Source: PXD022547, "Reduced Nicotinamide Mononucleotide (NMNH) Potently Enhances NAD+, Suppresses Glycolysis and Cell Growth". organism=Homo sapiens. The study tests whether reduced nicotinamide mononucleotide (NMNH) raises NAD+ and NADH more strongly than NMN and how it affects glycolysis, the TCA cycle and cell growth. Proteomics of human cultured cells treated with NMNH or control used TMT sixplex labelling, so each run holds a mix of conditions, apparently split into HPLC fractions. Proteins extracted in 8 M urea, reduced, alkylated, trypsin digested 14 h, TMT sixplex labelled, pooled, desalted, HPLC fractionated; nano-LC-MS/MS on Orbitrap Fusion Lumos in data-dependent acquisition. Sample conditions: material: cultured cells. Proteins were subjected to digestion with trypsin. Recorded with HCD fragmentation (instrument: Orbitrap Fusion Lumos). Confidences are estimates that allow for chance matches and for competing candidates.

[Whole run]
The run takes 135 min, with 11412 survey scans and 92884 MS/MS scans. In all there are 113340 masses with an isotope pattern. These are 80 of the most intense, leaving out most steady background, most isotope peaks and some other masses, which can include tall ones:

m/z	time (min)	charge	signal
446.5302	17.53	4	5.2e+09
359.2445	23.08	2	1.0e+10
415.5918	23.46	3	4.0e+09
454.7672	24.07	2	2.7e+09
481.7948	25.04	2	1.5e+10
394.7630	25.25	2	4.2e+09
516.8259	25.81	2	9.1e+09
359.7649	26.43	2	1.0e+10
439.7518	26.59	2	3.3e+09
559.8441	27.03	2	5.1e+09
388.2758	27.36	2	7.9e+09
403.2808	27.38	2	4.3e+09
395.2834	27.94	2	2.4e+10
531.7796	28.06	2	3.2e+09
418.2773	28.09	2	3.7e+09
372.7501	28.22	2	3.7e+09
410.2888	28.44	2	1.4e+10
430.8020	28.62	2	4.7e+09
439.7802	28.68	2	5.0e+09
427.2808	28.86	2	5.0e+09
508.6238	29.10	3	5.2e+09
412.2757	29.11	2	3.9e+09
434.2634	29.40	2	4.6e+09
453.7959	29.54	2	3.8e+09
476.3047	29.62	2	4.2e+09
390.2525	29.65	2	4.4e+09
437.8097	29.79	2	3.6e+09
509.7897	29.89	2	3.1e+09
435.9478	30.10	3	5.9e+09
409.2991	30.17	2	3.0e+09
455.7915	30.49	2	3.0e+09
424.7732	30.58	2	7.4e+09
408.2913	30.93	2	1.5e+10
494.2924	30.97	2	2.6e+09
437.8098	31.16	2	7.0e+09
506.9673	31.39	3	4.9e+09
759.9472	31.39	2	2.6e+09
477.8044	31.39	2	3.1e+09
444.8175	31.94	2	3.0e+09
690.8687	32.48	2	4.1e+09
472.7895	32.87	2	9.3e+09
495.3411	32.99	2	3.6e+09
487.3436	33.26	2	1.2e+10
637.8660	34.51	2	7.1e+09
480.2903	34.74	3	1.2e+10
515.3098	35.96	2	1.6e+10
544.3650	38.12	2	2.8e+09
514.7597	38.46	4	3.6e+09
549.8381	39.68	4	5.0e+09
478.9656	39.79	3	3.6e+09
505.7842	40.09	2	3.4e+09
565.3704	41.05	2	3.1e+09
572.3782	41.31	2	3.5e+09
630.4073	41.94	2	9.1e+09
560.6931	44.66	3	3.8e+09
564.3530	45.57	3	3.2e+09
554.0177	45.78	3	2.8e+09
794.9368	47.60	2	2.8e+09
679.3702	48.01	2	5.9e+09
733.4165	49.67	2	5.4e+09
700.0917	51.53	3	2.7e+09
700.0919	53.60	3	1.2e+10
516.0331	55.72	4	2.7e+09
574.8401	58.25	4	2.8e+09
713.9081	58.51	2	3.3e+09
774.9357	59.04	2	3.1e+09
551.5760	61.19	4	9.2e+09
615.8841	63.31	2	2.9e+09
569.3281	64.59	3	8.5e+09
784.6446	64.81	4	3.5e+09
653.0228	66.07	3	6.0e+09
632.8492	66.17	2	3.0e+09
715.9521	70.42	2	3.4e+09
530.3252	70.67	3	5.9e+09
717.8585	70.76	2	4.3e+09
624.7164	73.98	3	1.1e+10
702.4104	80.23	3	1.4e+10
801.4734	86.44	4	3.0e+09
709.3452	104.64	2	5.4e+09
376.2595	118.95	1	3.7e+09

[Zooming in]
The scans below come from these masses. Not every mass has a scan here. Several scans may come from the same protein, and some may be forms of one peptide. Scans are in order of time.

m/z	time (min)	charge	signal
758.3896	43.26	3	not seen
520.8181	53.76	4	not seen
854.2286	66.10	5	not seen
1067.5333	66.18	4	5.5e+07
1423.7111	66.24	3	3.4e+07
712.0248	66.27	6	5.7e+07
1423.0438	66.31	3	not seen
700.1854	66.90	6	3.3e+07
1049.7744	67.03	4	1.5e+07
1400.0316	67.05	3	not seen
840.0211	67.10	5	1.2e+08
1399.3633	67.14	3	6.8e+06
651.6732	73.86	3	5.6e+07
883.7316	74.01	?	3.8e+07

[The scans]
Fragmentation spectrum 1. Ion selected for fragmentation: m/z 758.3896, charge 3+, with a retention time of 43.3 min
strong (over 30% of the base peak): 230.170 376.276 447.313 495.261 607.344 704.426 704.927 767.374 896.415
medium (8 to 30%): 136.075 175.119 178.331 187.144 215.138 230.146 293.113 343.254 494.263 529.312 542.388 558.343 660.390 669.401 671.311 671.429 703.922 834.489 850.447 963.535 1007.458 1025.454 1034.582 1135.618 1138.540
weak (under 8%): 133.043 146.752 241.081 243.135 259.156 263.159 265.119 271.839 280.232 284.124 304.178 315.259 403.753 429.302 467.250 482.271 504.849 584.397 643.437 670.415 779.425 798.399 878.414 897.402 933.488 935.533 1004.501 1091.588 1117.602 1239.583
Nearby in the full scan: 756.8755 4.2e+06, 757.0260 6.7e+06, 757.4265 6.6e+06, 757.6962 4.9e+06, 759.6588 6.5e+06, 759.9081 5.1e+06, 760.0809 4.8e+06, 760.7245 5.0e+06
Matched peaks: y1 +K[TMT6plex] 376.276, y2 +A 447.313, y3 +C[Carbamidomethyl] 607.344, y3²⁺ 304.178, y4 +C[Carbamidomethyl] 767.374, y5 +E 896.415, y6 +E 1025.454, y7 +L 1138.540, y8 +T 1239.583, b3 +LAK[TMT6plex] 542.388, b4 +E 671.429, b5 +Y 834.489, b6 +E 963.535, b6²⁺ 482.271, b7 +A 1034.582, b8 +T 1135.618, y2-H2O 429.302, y5-H2O 878.414, y6-H2O 1007.458, b8-H2O 1117.602, a4 643.437, internal TL-CO 187.144, internal TL 215.138, internal LE 243.135, internal EY-CO 265.119, internal EY 293.113, internal AK[TMT6plex]E 558.343, imm. C(cam) 133.043, imm. Y 136.075, intact tag 230.170
Putative IDs:
#1 LAK[TMT6plex]EYEATLEEC[Carbamidomethyl]C[Carbamidomethyl]AK[TMT6plex] | firm, 99%
From: Albumin (ALB, P02769, Bos taurus), a common contaminant

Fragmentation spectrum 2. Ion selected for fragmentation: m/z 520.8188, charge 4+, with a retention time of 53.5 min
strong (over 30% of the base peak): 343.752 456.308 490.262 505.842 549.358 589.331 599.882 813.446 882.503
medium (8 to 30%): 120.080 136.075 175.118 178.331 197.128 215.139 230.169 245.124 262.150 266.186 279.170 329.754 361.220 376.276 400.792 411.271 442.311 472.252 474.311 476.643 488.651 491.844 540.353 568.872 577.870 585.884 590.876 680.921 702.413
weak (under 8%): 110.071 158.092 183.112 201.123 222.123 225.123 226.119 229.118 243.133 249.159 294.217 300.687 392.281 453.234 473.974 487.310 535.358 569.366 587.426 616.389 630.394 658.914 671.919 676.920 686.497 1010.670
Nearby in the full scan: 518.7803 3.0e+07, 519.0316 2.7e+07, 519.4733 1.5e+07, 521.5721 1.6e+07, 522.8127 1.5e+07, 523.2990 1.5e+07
Matched peaks: y1 +R 175.118, y2 +S 262.150, y3 +V 361.220, y4 +E 490.262, y5 +V 589.331, y6 +L 702.413, y8 +PT[Dehydrated] 882.503, b1 +[TMT6plex]-K[TMT6plex] 587.426, b1²⁺ 294.217, b2 +V 686.497, b2²⁺ 343.752, b3²⁺ +P 392.281, b4²⁺ +Q 456.308, b5 +V 1010.670, b5²⁺ 505.842, b6²⁺ +S 549.358, b7²⁺ +T 599.882, y1-NH3 158.092, y2-NH3 245.124, y4-H2O 472.252, b6-H2O²⁺ 540.353, b7-H2O²⁺ 590.876, b9-H2O²⁺ 680.921, internal VP 197.128, internal VE-CO 201.123, internal PQ 226.119, internal VE 229.118, intact tag 230.169
Putative IDs:
#1 [TMT6plex]-K[TMT6plex]VPQVSTPT[Dehydrated]LVEVSR | fair, 70%
#2 [TMT6plex]-K[TMT6plex]VPQVST[Dehydrated]PTLVEVSR | speculative, 10%
#3 [TMT6plex]-K[TMT6plex]VPQVS[Dehydrated]TPTLVEVSR | speculative, 10%
From: Albumin (ALB, P02769, Bos taurus), a common contaminant

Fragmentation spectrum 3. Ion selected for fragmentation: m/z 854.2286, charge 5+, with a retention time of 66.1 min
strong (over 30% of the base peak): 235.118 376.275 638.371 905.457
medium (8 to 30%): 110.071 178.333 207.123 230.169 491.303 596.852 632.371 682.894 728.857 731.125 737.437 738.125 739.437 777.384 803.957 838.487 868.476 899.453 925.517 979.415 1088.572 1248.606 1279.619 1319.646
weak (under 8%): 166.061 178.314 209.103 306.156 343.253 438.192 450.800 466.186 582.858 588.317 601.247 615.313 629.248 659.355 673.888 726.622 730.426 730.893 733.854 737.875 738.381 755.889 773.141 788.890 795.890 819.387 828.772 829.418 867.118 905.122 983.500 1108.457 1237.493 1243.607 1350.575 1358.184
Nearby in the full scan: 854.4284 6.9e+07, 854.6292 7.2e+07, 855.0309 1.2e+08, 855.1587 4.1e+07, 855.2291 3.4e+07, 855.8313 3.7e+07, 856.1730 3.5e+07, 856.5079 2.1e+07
Matched peaks: y1 +K[TMT6plex] 376.275, y2 +D 491.303, y3 +F 638.371, y4 +V 737.437, y5 +T 838.487, y6 +S 925.517, y7 +Y 1088.572, y8 +C[Carbamidomethyl] 1248.606, y9 +A 1319.646, y10²⁺ +H 728.857, y11²⁺ +P 777.384, b1 +[TMT6plex]-L 343.253, b4²⁺ +AK[TMT6plex]E 450.800, b6²⁺ +YE 596.852, b7²⁺ +A 632.371, b8²⁺ +T 682.894, b9²⁺ +L 739.437, b10²⁺ +E 803.957, b11²⁺ +E 868.476, b15³⁺ 828.772, b16³⁺ +D 867.118, b17³⁺ +D 905.457, b19³⁺ +PH 983.500, b8-H2O²⁺ 673.888, b9-H2O²⁺ 730.426, internal PH-CO 207.123, internal HA 209.103, internal PH 235.118, internal PHA 306.156, internal PHAC[Carbamidomethyl] 466.186, internal K[TMT6plex]DD 588.317, internal PHAC[Carbamidomethyl]Y 629.248, internal AK[TMT6plex]DD 659.355, imm. H 110.071, intact tag 230.169
Putative IDs:
#1 [TMT6plex]-LAK[TMT6plex]EYEATLEEC[Carbamidomethyl]C[Carbamidomethyl]AK[TMT6plex]DDPHAC[Carbamidomethyl]YSTVFDK[TMT6plex] | firm, 99%
From: Albumin (ALB, P02769, Bos taurus), a common contaminant

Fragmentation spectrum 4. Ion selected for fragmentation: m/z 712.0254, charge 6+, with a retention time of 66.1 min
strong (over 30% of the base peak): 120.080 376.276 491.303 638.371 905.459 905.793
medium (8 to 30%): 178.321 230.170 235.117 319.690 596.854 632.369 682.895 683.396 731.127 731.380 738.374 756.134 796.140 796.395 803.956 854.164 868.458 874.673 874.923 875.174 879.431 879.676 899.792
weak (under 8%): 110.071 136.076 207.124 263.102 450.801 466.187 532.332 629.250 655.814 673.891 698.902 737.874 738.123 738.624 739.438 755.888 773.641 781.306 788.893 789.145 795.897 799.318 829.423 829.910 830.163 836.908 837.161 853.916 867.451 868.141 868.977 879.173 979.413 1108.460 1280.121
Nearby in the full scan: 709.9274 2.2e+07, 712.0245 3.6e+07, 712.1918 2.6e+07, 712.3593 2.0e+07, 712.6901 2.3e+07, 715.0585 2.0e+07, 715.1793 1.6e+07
Same neutral mass as scan 3, at another charge and at about the same time. Shared peaks include that scan's b7²⁺, b8²⁺, b9²⁺, b10²⁺, b17³⁺, y1, y2 and y3.
Matched peaks: y1 +K[TMT6plex] 376.276, y2 +D 491.303, y3 +F 638.371, y3²⁺ 319.690, b4²⁺ 450.801, b5²⁺ +Y 532.332, b6²⁺ +E 596.854, b7²⁺ +A 632.369, b8²⁺ +T 682.895, b9²⁺ +L 739.438, b10²⁺ +E 803.956, b17³⁺ 905.459, b8-H2O²⁺ 673.891, internal PH-CO 207.124, internal PH 235.117, internal FD 263.102, internal PHAC[Carbamidomethyl] 466.187, internal PHAC[Carbamidomethyl]Y 629.250, imm. H 110.071, imm. F 120.080, imm. Y 136.076, intact tag 230.170, b8²⁺ 13C 683.396, b17³⁺ 13C 905.793
Putative IDs:
#1 [TMT6plex]-LAK[TMT6plex]EYEATLEEC[Carbamidomethyl]C[Carbamidomethyl]AK[TMT6plex]DDPHAC[Carbamidomethyl]YSTVFDK[TMT6plex] | good, 90%
From: Albumin (ALB, P02769, Bos taurus), a common contaminant

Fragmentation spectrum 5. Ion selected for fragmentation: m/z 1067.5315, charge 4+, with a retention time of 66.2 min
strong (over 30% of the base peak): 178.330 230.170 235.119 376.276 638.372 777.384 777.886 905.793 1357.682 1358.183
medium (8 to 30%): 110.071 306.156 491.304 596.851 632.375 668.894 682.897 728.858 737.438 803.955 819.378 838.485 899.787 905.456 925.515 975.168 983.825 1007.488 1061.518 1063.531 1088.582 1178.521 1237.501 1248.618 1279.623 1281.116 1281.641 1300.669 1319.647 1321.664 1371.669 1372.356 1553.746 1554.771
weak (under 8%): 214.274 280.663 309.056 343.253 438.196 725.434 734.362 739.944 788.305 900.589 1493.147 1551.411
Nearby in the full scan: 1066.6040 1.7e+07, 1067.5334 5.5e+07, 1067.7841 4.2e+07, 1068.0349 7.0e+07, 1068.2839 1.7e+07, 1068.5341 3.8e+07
Same neutral mass as scan 3, in a different charge state and at about the same time. Shared peaks include scan 3's y4, y5, y6, y7, y8, y9, y10²⁺ and y11²⁺.
Matched peaks: y1 +K[TMT6plex] 376.276, y2 +D 491.304, y3 +F 638.372, y4 +V 737.438, y5 +T 838.485, y6 +S 925.515, y7 +Y 1088.582, y8 +C[Carbamidomethyl] 1248.618, y9 +A 1319.647, y10²⁺ +H 728.858, y11 +P 1553.746, y11²⁺ 777.384, b1 +[TMT6plex]-L 343.253, b4 +AK[TMT6plex]E 900.589, b6²⁺ +YE 596.851, b7²⁺ +A 632.375, b8²⁺ +T 682.897, b10²⁺ +LE 803.955, b17²⁺ 1357.682, b17³⁺ 905.456, internal PH 235.119, internal PHA 306.156, imm. H 110.071, intact tag 230.170, y11²⁺ 13C 777.886, b17³⁺ 13C 905.793, b17²⁺ 13C 1358.183
Putative IDs:
#1 [TMT6plex]-LAK[TMT6plex]EYEATLEEC[Carbamidomethyl]C[Carbamidomethyl]AK[TMT6plex]DDPHAC[Carbamidomethyl]YSTVFDK[TMT6plex] | firm, 99%
From: Albumin (ALB, P02769, Bos taurus), a common contaminant

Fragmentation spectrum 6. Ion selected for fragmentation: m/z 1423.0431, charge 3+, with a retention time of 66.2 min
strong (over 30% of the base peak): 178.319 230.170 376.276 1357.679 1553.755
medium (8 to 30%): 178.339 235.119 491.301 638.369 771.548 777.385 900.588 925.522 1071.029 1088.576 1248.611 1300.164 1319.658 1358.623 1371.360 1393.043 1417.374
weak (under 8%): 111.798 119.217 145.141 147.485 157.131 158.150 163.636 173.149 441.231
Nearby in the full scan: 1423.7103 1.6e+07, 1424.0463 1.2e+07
Same neutral mass as scan 3, in a different charge state and at about the same time. Recurring here: that scan's y1, y2, y3, y6, y7, y8, y9 and y11²⁺.
Matched peaks: y1 +K[TMT6plex] 376.276, y2 +D 491.301, y3 +F 638.369, y6 +STV 925.522, y7 +Y 1088.576, y8 +C[Carbamidomethyl] 1248.611, y9 +A 1319.658, y11 +PH 1553.755, y11²⁺ 777.385, y14²⁺ +K[TMT6plex]DD 1071.029, b3 +[TMT6plex]-LAK[TMT6plex] 771.548, b4 +E 900.588, b16²⁺ 1300.164, b17²⁺ +D 1357.679, prec-NH3³⁺ 1417.374, internal PH 235.119, intact tag 230.170
Putative IDs:
#1 [TMT6plex]-LAK[TMT6plex]EYEATLEEC[Carbamidomethyl]C[Carbamidomethyl]AK[TMT6plex]DDPHAC[Carbamidomethyl]YSTVFDK[TMT6plex] | good, 90%
From: Albumin (ALB, P02769, Bos taurus), a common contaminant

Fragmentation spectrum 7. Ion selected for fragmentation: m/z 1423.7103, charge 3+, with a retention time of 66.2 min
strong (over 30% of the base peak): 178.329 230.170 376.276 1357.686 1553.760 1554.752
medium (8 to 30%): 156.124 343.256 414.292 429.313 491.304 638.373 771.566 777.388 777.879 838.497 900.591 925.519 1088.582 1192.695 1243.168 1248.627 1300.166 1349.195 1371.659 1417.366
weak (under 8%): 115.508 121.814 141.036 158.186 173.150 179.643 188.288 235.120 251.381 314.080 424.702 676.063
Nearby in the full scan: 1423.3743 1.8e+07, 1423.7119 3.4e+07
Matched peaks: y1 +K[TMT6plex] 376.276, y2 +D 491.304, y3 +F 638.373, y5 +TV 838.497, y6 +S 925.519, y7 +Y 1088.582, y8 +C[Carbamidomethyl] 1248.627, y11 +PHA 1553.760, y11²⁺ 777.388, b1 +[TMT6plex]-L 343.256, b2 +A 414.292, b4 +K[TMT6plex]E 900.591, b6 +YE 1192.695, b16²⁺ 1300.166, b17²⁺ +D 1357.686, prec-NH3³⁺ 1417.366, internal PH 235.120, intact tag 230.170, y11 13C 1554.752
Putative IDs:
#1 [TMT6plex]-LAK[TMT6plex]EYEATLEEC[Carbamidomethyl]C[Carbamidomethyl]AK[TMT6plex]DDPHAC[Carbamidomethyl]YSTVFDK[TMT6plex] via the M+2 peak | good, 90%
From: Albumin (ALB, P02769, Bos taurus), a common contaminant

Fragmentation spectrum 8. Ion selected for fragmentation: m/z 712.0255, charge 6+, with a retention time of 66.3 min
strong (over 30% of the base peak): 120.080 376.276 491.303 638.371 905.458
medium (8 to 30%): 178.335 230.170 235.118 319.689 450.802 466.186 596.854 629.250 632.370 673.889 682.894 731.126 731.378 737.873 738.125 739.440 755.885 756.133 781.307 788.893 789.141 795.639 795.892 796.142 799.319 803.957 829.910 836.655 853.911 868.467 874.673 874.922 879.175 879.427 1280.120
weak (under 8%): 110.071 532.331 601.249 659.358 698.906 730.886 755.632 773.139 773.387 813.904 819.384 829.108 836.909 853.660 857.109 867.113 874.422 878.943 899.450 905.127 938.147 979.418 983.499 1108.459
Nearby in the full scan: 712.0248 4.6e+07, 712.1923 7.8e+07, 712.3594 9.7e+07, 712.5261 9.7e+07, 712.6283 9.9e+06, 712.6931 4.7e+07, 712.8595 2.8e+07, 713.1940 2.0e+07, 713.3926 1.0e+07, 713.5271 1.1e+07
Same precursor as scan 4 and at about the same time. The peaks in common include scan 4's b8²⁺, b9²⁺, b10²⁺, b17³⁺, y1, y2, y3 and y3²⁺.
Matched peaks: y1 +K[TMT6plex] 376.276, y2 +D 491.303, y3 +F 638.371, y3²⁺ 319.689, b4²⁺ 450.802, b5²⁺ +Y 532.331, b6²⁺ +E 596.854, b7²⁺ +A 632.370, b8²⁺ +T 682.894, b9²⁺ +L 739.440, b10²⁺ +E 803.957, b16³⁺ 867.113, b17³⁺ +D 905.458, b19³⁺ +PH 983.499, b8-H2O²⁺ 673.889, internal PH 235.118, internal PHAC[Carbamidomethyl] 466.186, internal PHAC[Carbamidomethyl]Y 629.250, internal AK[TMT6plex]DD 659.358, imm. H 110.071, imm. F 120.080, intact tag 230.170
Putative IDs:
#1 [TMT6plex]-LAK[TMT6plex]EYEATLEEC[Carbamidomethyl]C[Carbamidomethyl]AK[TMT6plex]DDPHAC[Carbamidomethyl]YSTVFDK[TMT6plex] | firm, 99%
From: Albumin (ALB, P02769, Bos taurus), a common contaminant

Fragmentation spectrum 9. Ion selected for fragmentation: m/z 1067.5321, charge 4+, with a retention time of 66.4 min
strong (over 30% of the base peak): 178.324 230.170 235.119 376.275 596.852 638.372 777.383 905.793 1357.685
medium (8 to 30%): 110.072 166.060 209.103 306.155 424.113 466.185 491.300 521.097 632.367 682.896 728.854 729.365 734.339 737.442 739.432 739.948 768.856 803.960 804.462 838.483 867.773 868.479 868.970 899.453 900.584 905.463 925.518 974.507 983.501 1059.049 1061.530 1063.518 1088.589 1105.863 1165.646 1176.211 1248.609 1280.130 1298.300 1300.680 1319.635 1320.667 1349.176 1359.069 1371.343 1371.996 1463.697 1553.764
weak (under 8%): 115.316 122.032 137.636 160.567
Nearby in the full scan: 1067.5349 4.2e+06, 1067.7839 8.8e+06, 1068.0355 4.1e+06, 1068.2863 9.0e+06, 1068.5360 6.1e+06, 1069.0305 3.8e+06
The same precursor as scan 5 and at about the same time. Shared peaks include scan 5's y5, y6, y7, y8, y9, y10²⁺, y11 and y11²⁺.
Matched peaks: y1 +K[TMT6plex] 376.275, y2 +D 491.300, y3 +F 638.372, y4 +V 737.442, y5 +T 838.483, y6 +S 925.518, y7 +Y 1088.589, y8 +C[Carbamidomethyl] 1248.609, y9 +A 1319.635, y10²⁺ +H 728.854, y11 +P 1553.764, y11²⁺ 777.383, b4 900.584, b6²⁺ +YE 596.852, b7²⁺ +A 632.367, b8²⁺ +T 682.896, b9²⁺ +L 739.432, b10²⁺ +E 803.960, b11²⁺ +E 868.479, b17²⁺ 1357.685, b17³⁺ 905.463, b19³⁺ +PH 983.501, b17-NH3²⁺ 1349.176, internal HA 209.103, internal PH 235.119, internal PHA 306.155, internal PHAC[Carbamidomethyl] 466.185, imm. H 110.072, intact tag 230.170, b10²⁺ 13C 804.462, b17³⁺ 13C 905.793
Putative IDs:
#1 [TMT6plex]-LAK[TMT6plex]EYEATLEEC[Carbamidomethyl]C[Carbamidomethyl]AK[TMT6plex]DDPHAC[Carbamidomethyl]YSTVFDK[TMT6plex] | firm, 99%
From: Albumin (ALB, P02769, Bos taurus), a common contaminant

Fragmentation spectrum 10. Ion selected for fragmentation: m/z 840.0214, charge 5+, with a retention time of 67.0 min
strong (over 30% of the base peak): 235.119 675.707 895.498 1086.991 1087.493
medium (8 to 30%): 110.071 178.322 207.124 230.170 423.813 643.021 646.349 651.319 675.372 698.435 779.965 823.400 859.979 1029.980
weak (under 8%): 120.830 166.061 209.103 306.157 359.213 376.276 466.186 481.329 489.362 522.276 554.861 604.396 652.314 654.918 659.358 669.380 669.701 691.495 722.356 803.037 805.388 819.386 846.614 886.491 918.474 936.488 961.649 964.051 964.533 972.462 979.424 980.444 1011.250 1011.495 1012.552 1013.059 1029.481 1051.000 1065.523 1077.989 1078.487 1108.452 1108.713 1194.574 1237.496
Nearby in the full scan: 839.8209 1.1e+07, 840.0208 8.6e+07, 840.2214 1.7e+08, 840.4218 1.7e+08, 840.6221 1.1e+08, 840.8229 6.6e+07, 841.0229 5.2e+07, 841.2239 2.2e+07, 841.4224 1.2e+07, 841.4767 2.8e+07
Matched peaks: y1 +K[TMT6plex] 376.276, y2 +L 489.362, y3 +K[TMT6plex] 846.614, y3²⁺ 423.813, y4 +D 961.649, y4²⁺ 481.329, y5 +F 1108.713, y5²⁺ 554.861, y6²⁺ +V 604.396, y7²⁺ +T 654.918, y8²⁺ +S 698.435, y9²⁺ +Y 779.965, y10²⁺ +C[Carbamidomethyl] 859.979, y11²⁺ +A 895.498, y12³⁺ +H 643.021, y13²⁺ +P 1012.552, y13³⁺ 675.372, b1 +[TMT6plex]-E 359.213, b2 +Y 522.276, b3 +E 651.319, b4 +A 722.356, b5 +T 823.400, b6 +L 936.488, b7 +E 1065.523, b8 +E 1194.574, b13²⁺ 1029.481, b14²⁺ +D 1086.991, b16³⁺ +PH 803.037, y11-H2O²⁺ 886.491, b5-H2O 805.388, b6-H2O 918.474, b14-H2O²⁺ 1077.989, b14-NH3²⁺ 1078.487, internal PH-CO 207.124, internal HA 209.103, internal PH 235.119, internal PHA 306.157, internal PHAC[Carbamidomethyl] 466.186, internal AK[TMT6plex]DD 659.358, imm. H 110.071, intact tag 230.170, y13³⁺ 13C 675.707, y13²⁺ 13C 1013.059, b13²⁺ 13C 1029.980, b14²⁺ 13C 1087.493
Putative IDs:
#1 [TMT6plex]-EYEATLEEC[Carbamidomethyl]C[Carbamidomethyl]AK[TMT6plex]DDPHAC[Carbamidomethyl]YSTVFDK[TMT6plex]LK[TMT6plex] | firm, 99%
From: Albumin (ALB, P02769, Bos taurus), a common contaminant

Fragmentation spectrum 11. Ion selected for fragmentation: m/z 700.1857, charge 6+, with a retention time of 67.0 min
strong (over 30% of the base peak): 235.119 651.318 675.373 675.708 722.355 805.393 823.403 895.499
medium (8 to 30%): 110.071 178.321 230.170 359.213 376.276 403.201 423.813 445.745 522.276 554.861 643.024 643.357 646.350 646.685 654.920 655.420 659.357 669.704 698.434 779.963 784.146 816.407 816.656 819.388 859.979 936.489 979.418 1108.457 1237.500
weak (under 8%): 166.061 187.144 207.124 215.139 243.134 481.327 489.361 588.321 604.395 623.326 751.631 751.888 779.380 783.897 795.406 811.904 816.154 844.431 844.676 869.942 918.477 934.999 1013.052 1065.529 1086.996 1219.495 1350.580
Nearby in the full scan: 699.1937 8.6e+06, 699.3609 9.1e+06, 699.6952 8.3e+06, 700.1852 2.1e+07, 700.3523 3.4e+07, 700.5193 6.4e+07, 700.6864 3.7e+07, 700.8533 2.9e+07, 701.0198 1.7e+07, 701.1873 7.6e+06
Same neutral mass as scan 10, in a different charge state and at about the same time. Recurring here: scan 10's y6²⁺, y7²⁺, y8²⁺, y9²⁺, y10²⁺, y11²⁺, y12³⁺ and y13³⁺.
Matched peaks: y1 +K[TMT6plex] 376.276, y2 +L 489.361, y3²⁺ +K[TMT6plex] 423.813, y4²⁺ +D 481.327, y5²⁺ +F 554.861, y6²⁺ +V 604.395, y7²⁺ +T 654.920, y8²⁺ +S 698.434, y9²⁺ +Y 779.963, y10²⁺ +C[Carbamidomethyl] 859.979, y11²⁺ +A 895.499, y12³⁺ +H 643.024, y13³⁺ +P 675.373, b1 +[TMT6plex]-E 359.213, b2 +Y 522.276, b3 +E 651.318, b4 +A 722.355, b5 +T 823.403, b6 +L 936.489, b7 +E 1065.529, b14²⁺ 1086.996, b5-H2O 805.393, b6-H2O 918.477, a3 623.326, a5 795.406, internal TL-CO 187.144, internal PH-CO 207.124, internal TL 215.139, internal PH 235.119, internal LE 243.134, internal K[TMT6plex]DD 588.321, internal AK[TMT6plex]DD 659.357, imm. H 110.071, intact tag 230.170, y12³⁺ 13C 643.357, y7²⁺ 13C 655.420, y13³⁺ 13C 675.708
Putative IDs:
#1 [TMT6plex]-EYEATLEEC[Carbamidomethyl]C[Carbamidomethyl]AK[TMT6plex]DDPHAC[Carbamidomethyl]YSTVFDK[TMT6plex]LK[TMT6plex] | firm, 99%
From: Albumin (ALB, P02769, Bos taurus), a common contaminant

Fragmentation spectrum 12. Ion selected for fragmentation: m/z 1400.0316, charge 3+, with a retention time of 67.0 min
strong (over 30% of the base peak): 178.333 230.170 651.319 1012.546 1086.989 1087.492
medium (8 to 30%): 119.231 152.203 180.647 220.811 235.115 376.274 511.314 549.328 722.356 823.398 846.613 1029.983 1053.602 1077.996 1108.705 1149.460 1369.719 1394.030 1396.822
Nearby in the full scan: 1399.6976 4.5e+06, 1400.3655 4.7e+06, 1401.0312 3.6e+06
Matched peaks: y1 +K[TMT6plex] 376.274, y3 +K[TMT6plex]L 846.613, y5 +FD 1108.705, y13²⁺ 1012.546, b3 +[TMT6plex]-EYE 651.319, b4 +A 722.356, b5 +T 823.398, b14²⁺ 1086.989, intact tag 230.170, b14²⁺ 13C 1087.492
Putative IDs:
#1 [TMT6plex]-EYEATLEEC[Carbamidomethyl]C[Carbamidomethyl]AK[TMT6plex]DDPHAC[Carbamidomethyl]YSTVFDK[TMT6plex]LK[TMT6plex] via the M+2 peak | good, 90%
From: Albumin (ALB, P02769, Bos taurus), a common contaminant

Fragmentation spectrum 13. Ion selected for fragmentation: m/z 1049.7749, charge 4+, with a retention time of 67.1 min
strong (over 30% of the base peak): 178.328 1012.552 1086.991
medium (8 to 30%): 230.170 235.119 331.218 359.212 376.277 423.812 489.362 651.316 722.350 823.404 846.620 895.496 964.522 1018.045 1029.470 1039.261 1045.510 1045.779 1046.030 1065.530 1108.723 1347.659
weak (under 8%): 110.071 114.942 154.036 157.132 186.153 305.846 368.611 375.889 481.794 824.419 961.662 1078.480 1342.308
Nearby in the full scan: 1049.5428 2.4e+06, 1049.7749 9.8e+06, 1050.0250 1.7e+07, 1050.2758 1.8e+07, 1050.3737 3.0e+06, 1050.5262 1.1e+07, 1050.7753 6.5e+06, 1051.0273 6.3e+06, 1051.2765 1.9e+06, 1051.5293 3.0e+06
Same neutral mass as scan 11, in a different charge state and at about the same time. Shared peaks include that scan's b4, b5, b7, b14²⁺, y1, y2, y3²⁺ and y11²⁺.
Matched peaks: y1 +K[TMT6plex] 376.277, y2 +L 489.362, y3 +K[TMT6plex] 846.620, y3²⁺ 423.812, y4 +D 961.662, y5 +F 1108.723, y11²⁺ 895.496, y13²⁺ +PH 1012.552, b1 +[TMT6plex]-E 359.212, b3 +YE 651.316, b4 +A 722.350, b5 +T 823.404, b7 +LE 1065.530, b13²⁺ 1029.470, b14²⁺ +D 1086.991, b14-NH3²⁺ 1078.480, a1 331.218, prec-NH3⁴⁺ 1045.510, internal PH 235.119, imm. H 110.071, intact tag 230.170
Putative IDs:
#1 [TMT6plex]-EYEATLEEC[Carbamidomethyl]C[Carbamidomethyl]AK[TMT6plex]DDPHAC[Carbamidomethyl]YSTVFDK[TMT6plex]LK[TMT6plex] | firm, 99%
From: Albumin (ALB, P02769, Bos taurus), a common contaminant

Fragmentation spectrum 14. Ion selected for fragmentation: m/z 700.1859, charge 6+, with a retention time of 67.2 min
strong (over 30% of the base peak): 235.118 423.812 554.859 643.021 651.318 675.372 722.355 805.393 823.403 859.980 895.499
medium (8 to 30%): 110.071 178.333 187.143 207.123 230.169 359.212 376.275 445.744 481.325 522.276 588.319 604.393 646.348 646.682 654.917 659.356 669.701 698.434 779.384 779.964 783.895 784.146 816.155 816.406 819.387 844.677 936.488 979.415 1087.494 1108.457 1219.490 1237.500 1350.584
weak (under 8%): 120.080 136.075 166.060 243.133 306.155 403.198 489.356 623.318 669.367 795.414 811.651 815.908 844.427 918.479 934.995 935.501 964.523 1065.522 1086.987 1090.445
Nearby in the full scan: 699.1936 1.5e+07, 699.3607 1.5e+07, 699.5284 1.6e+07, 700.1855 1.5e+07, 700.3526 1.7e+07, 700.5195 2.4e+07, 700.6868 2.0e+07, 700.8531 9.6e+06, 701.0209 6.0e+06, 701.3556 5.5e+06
The same neutral mass as scan 10, in a different charge state and at about the same time. Shared peaks include that scan's y6²⁺, y7²⁺, y8²⁺, y9²⁺, y10²⁺, y11²⁺, y12³⁺ and y13³⁺.
Matched peaks: y1 +K[TMT6plex] 376.275, y2 +L 489.356, y3²⁺ +K[TMT6plex] 423.812, y4²⁺ +D 481.325, y5²⁺ +F 554.859, y6²⁺ +V 604.393, y7²⁺ +T 654.917, y8²⁺ +S 698.434, y9²⁺ +Y 779.964, y10²⁺ +C[Carbamidomethyl] 859.980, y11²⁺ +A 895.499, y12³⁺ +H 643.021, y13³⁺ +P 675.372, b1 +[TMT6plex]-E 359.212, b2 +Y 522.276, b3 +E 651.318, b4 +A 722.355, b5 +T 823.403, b6 +L 936.488, b7 +E 1065.522, b14²⁺ 1086.987, b5-H2O 805.393, b6-H2O 918.479, a3 623.318, internal PH-CO 207.123, internal PH 235.118, internal LE 243.133, internal PHA 306.155, internal K[TMT6plex]DD 588.319, internal AK[TMT6plex]DD 659.356, imm. H 110.071, imm. F 120.080, imm. Y 136.075, intact tag 230.169, b14²⁺ 13C 1087.494
Putative IDs:
#1 [TMT6plex]-EYEATLEEC[Carbamidomethyl]C[Carbamidomethyl]AK[TMT6plex]DDPHAC[Carbamidomethyl]YSTVFDK[TMT6plex]LK[TMT6plex] | firm, 99%
From: Albumin (ALB, P02769, Bos taurus), a common contaminant

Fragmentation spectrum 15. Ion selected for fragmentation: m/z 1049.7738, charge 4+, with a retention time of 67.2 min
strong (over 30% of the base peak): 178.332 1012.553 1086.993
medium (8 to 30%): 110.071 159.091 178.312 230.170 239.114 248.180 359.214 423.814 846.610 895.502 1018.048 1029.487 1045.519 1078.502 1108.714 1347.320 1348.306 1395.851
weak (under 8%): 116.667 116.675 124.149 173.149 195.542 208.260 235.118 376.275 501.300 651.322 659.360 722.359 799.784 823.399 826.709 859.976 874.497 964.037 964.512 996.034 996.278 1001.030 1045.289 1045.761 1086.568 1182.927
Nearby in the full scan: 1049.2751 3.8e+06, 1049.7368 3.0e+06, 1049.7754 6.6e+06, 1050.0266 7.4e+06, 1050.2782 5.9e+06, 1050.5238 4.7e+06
Same precursor as scan 13 and at about the same time. Recurring here: that scan's b13²⁺, b14²⁺, y1, y3, y3²⁺, y5, y11²⁺ and y13²⁺.
Matched peaks: y1 +K[TMT6plex] 376.275, y3 +K[TMT6plex]L 846.610, y3²⁺ 423.814, y5 +FD 1108.714, y8 +STV 1395.851, y10²⁺ +C[Carbamidomethyl]Y 859.976, y11²⁺ +A 895.502, y12²⁺ +H 964.037, y13²⁺ +P 1012.553, b1 +[TMT6plex]-E 359.214, b3 +YE 651.322, b4 +A 722.359, b5 +T 823.399, b13²⁺ 1029.487, b14²⁺ +D 1086.993, b17³⁺ +PHA 826.709, b14-NH3²⁺ 1078.502, prec-H2O⁴⁺ 1045.289, prec-NH3⁴⁺ 1045.519, internal PH 235.118, internal AK[TMT6plex]DD 659.360, imm. H 110.071, intact tag 230.170, prec-NH3⁴⁺ 13C 1045.761
Putative IDs:
#1 [TMT6plex]-EYEATLEEC[Carbamidomethyl]C[Carbamidomethyl]AK[TMT6plex]DDPHAC[Carbamidomethyl]YSTVFDK[TMT6plex]LK[TMT6plex] | firm, 99%
From: Albumin (ALB, P02769, Bos taurus), a common contaminant

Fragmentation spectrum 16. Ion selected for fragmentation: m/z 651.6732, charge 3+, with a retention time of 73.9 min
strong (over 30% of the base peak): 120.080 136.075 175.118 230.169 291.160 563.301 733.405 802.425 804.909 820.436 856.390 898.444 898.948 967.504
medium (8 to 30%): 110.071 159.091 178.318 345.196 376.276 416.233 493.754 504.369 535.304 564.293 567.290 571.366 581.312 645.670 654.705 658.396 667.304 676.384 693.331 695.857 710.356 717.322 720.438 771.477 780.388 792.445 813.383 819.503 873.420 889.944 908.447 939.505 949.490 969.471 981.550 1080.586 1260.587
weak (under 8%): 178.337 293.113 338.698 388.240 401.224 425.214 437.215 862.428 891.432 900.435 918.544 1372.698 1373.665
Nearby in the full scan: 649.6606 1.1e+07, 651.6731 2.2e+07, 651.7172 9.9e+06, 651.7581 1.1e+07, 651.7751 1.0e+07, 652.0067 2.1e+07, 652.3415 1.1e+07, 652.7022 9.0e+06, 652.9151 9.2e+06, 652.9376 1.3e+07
Matched peaks: y1 +R 175.118, y4 +YSR 581.312, y4²⁺ 291.160, y5 +E 710.356, y6 +Y 873.420, y6²⁺ 437.215, y7²⁺ +L 493.754, y8²⁺ +F 567.290, y11²⁺ +LGS 695.857, y13²⁺ +AF 804.909, b1 +[TMT6plex]-D 345.196, b2 +A 416.233, b3 +F 563.301, b4 +L 676.384, b5 +G 733.405, b6 +S 820.436, b7 +F 967.504, b8 +L 1080.586, b10 +YE 1372.698, b13²⁺ +YSR 889.944, y3-NH3 401.224, y4-NH3 564.293, y5-NH3 693.331, y6-NH3 856.390, y7-NH3 969.471, y10-NH3 1260.587, b6-H2O 802.425, b7-H2O 949.490, a2 388.240, a3 535.304, a6 792.445, a7 939.505, prec-H2O³⁺ 645.670, internal YE 293.113, imm. F 120.080, imm. Y 136.075, intact tag 230.169
Putative IDs:
#1 [TMT6plex]-DAFLGSFLYEYSRR | firm, 99%
From: Albumin (ALB, P02769, Bos taurus), a common contaminant

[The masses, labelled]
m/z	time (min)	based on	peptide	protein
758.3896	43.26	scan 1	LAK[TMT6plex]EYEATLEEC[Carbamidomethyl]C[Carbamidomethyl]AK[TMT6plex]	ALB of Bos taurus, a contaminant
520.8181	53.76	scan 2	[TMT6plex]-K[TMT6plex]VPQVSTPT[Dehydrated]LVEVSR (site uncertain)	ALB of Bos taurus, a contaminant
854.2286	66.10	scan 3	[TMT6plex]-LAK[TMT6plex]EYEATLEEC[Carbamidomethyl]C[Carbamidomethyl]AK[TMT6plex]DDPHAC[Carbamidomethyl]YSTVFDK[TMT6plex]	ALB of Bos taurus, a contaminant
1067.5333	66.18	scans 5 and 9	[TMT6plex]-LAK[TMT6plex]EYEATLEEC[Carbamidomethyl]C[Carbamidomethyl]AK[TMT6plex]DDPHAC[Carbamidomethyl]YSTVFDK[TMT6plex]	ALB of Bos taurus, a contaminant
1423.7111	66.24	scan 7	[TMT6plex]-LAK[TMT6plex]EYEATLEEC[Carbamidomethyl]C[Carbamidomethyl]AK[TMT6plex]DDPHAC[Carbamidomethyl]YSTVFDK[TMT6plex] via the M+2 peak	ALB of Bos taurus, a contaminant
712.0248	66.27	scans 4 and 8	[TMT6plex]-LAK[TMT6plex]EYEATLEEC[Carbamidomethyl]C[Carbamidomethyl]AK[TMT6plex]DDPHAC[Carbamidomethyl]YSTVFDK[TMT6plex]	ALB of Bos taurus, a contaminant
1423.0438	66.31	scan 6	[TMT6plex]-LAK[TMT6plex]EYEATLEEC[Carbamidomethyl]C[Carbamidomethyl]AK[TMT6plex]DDPHAC[Carbamidomethyl]YSTVFDK[TMT6plex]	ALB of Bos taurus, a contaminant
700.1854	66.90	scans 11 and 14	[TMT6plex]-EYEATLEEC[Carbamidomethyl]C[Carbamidomethyl]AK[TMT6plex]DDPHAC[Carbamidomethyl]YSTVFDK[TMT6plex]LK[TMT6plex]	ALB of Bos taurus, a contaminant
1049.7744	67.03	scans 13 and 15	[TMT6plex]-EYEATLEEC[Carbamidomethyl]C[Carbamidomethyl]AK[TMT6plex]DDPHAC[Carbamidomethyl]YSTVFDK[TMT6plex]LK[TMT6plex]	ALB of Bos taurus, a contaminant
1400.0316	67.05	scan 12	[TMT6plex]-EYEATLEEC[Carbamidomethyl]C[Carbamidomethyl]AK[TMT6plex]DDPHAC[Carbamidomethyl]YSTVFDK[TMT6plex]LK[TMT6plex] via the M+2 peak	ALB of Bos taurus, a contaminant
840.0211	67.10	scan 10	[TMT6plex]-EYEATLEEC[Carbamidomethyl]C[Carbamidomethyl]AK[TMT6plex]DDPHAC[Carbamidomethyl]YSTVFDK[TMT6plex]LK[TMT6plex]	ALB of Bos taurus, a contaminant
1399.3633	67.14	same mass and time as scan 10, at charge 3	[TMT6plex]-EYEATLEEC[Carbamidomethyl]C[Carbamidomethyl]AK[TMT6plex]DDPHAC[Carbamidomethyl]YSTVFDK[TMT6plex]LK[TMT6plex]	ALB of Bos taurus, a contaminant
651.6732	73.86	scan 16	[TMT6plex]-DAFLGSFLYEYSRR	ALB of Bos taurus, a contaminant
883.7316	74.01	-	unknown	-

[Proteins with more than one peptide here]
- Scans 1, 2, 3, 4, 5, 6, 7, 8, 9, 10, 11, 12, 13, 14, 15 and 16: 5 peptides of Albumin (ALB, P02769, Bos taurus), a common contaminant. These scans cover residues 347-360, 372-401 and 437-451 of its 607 residues.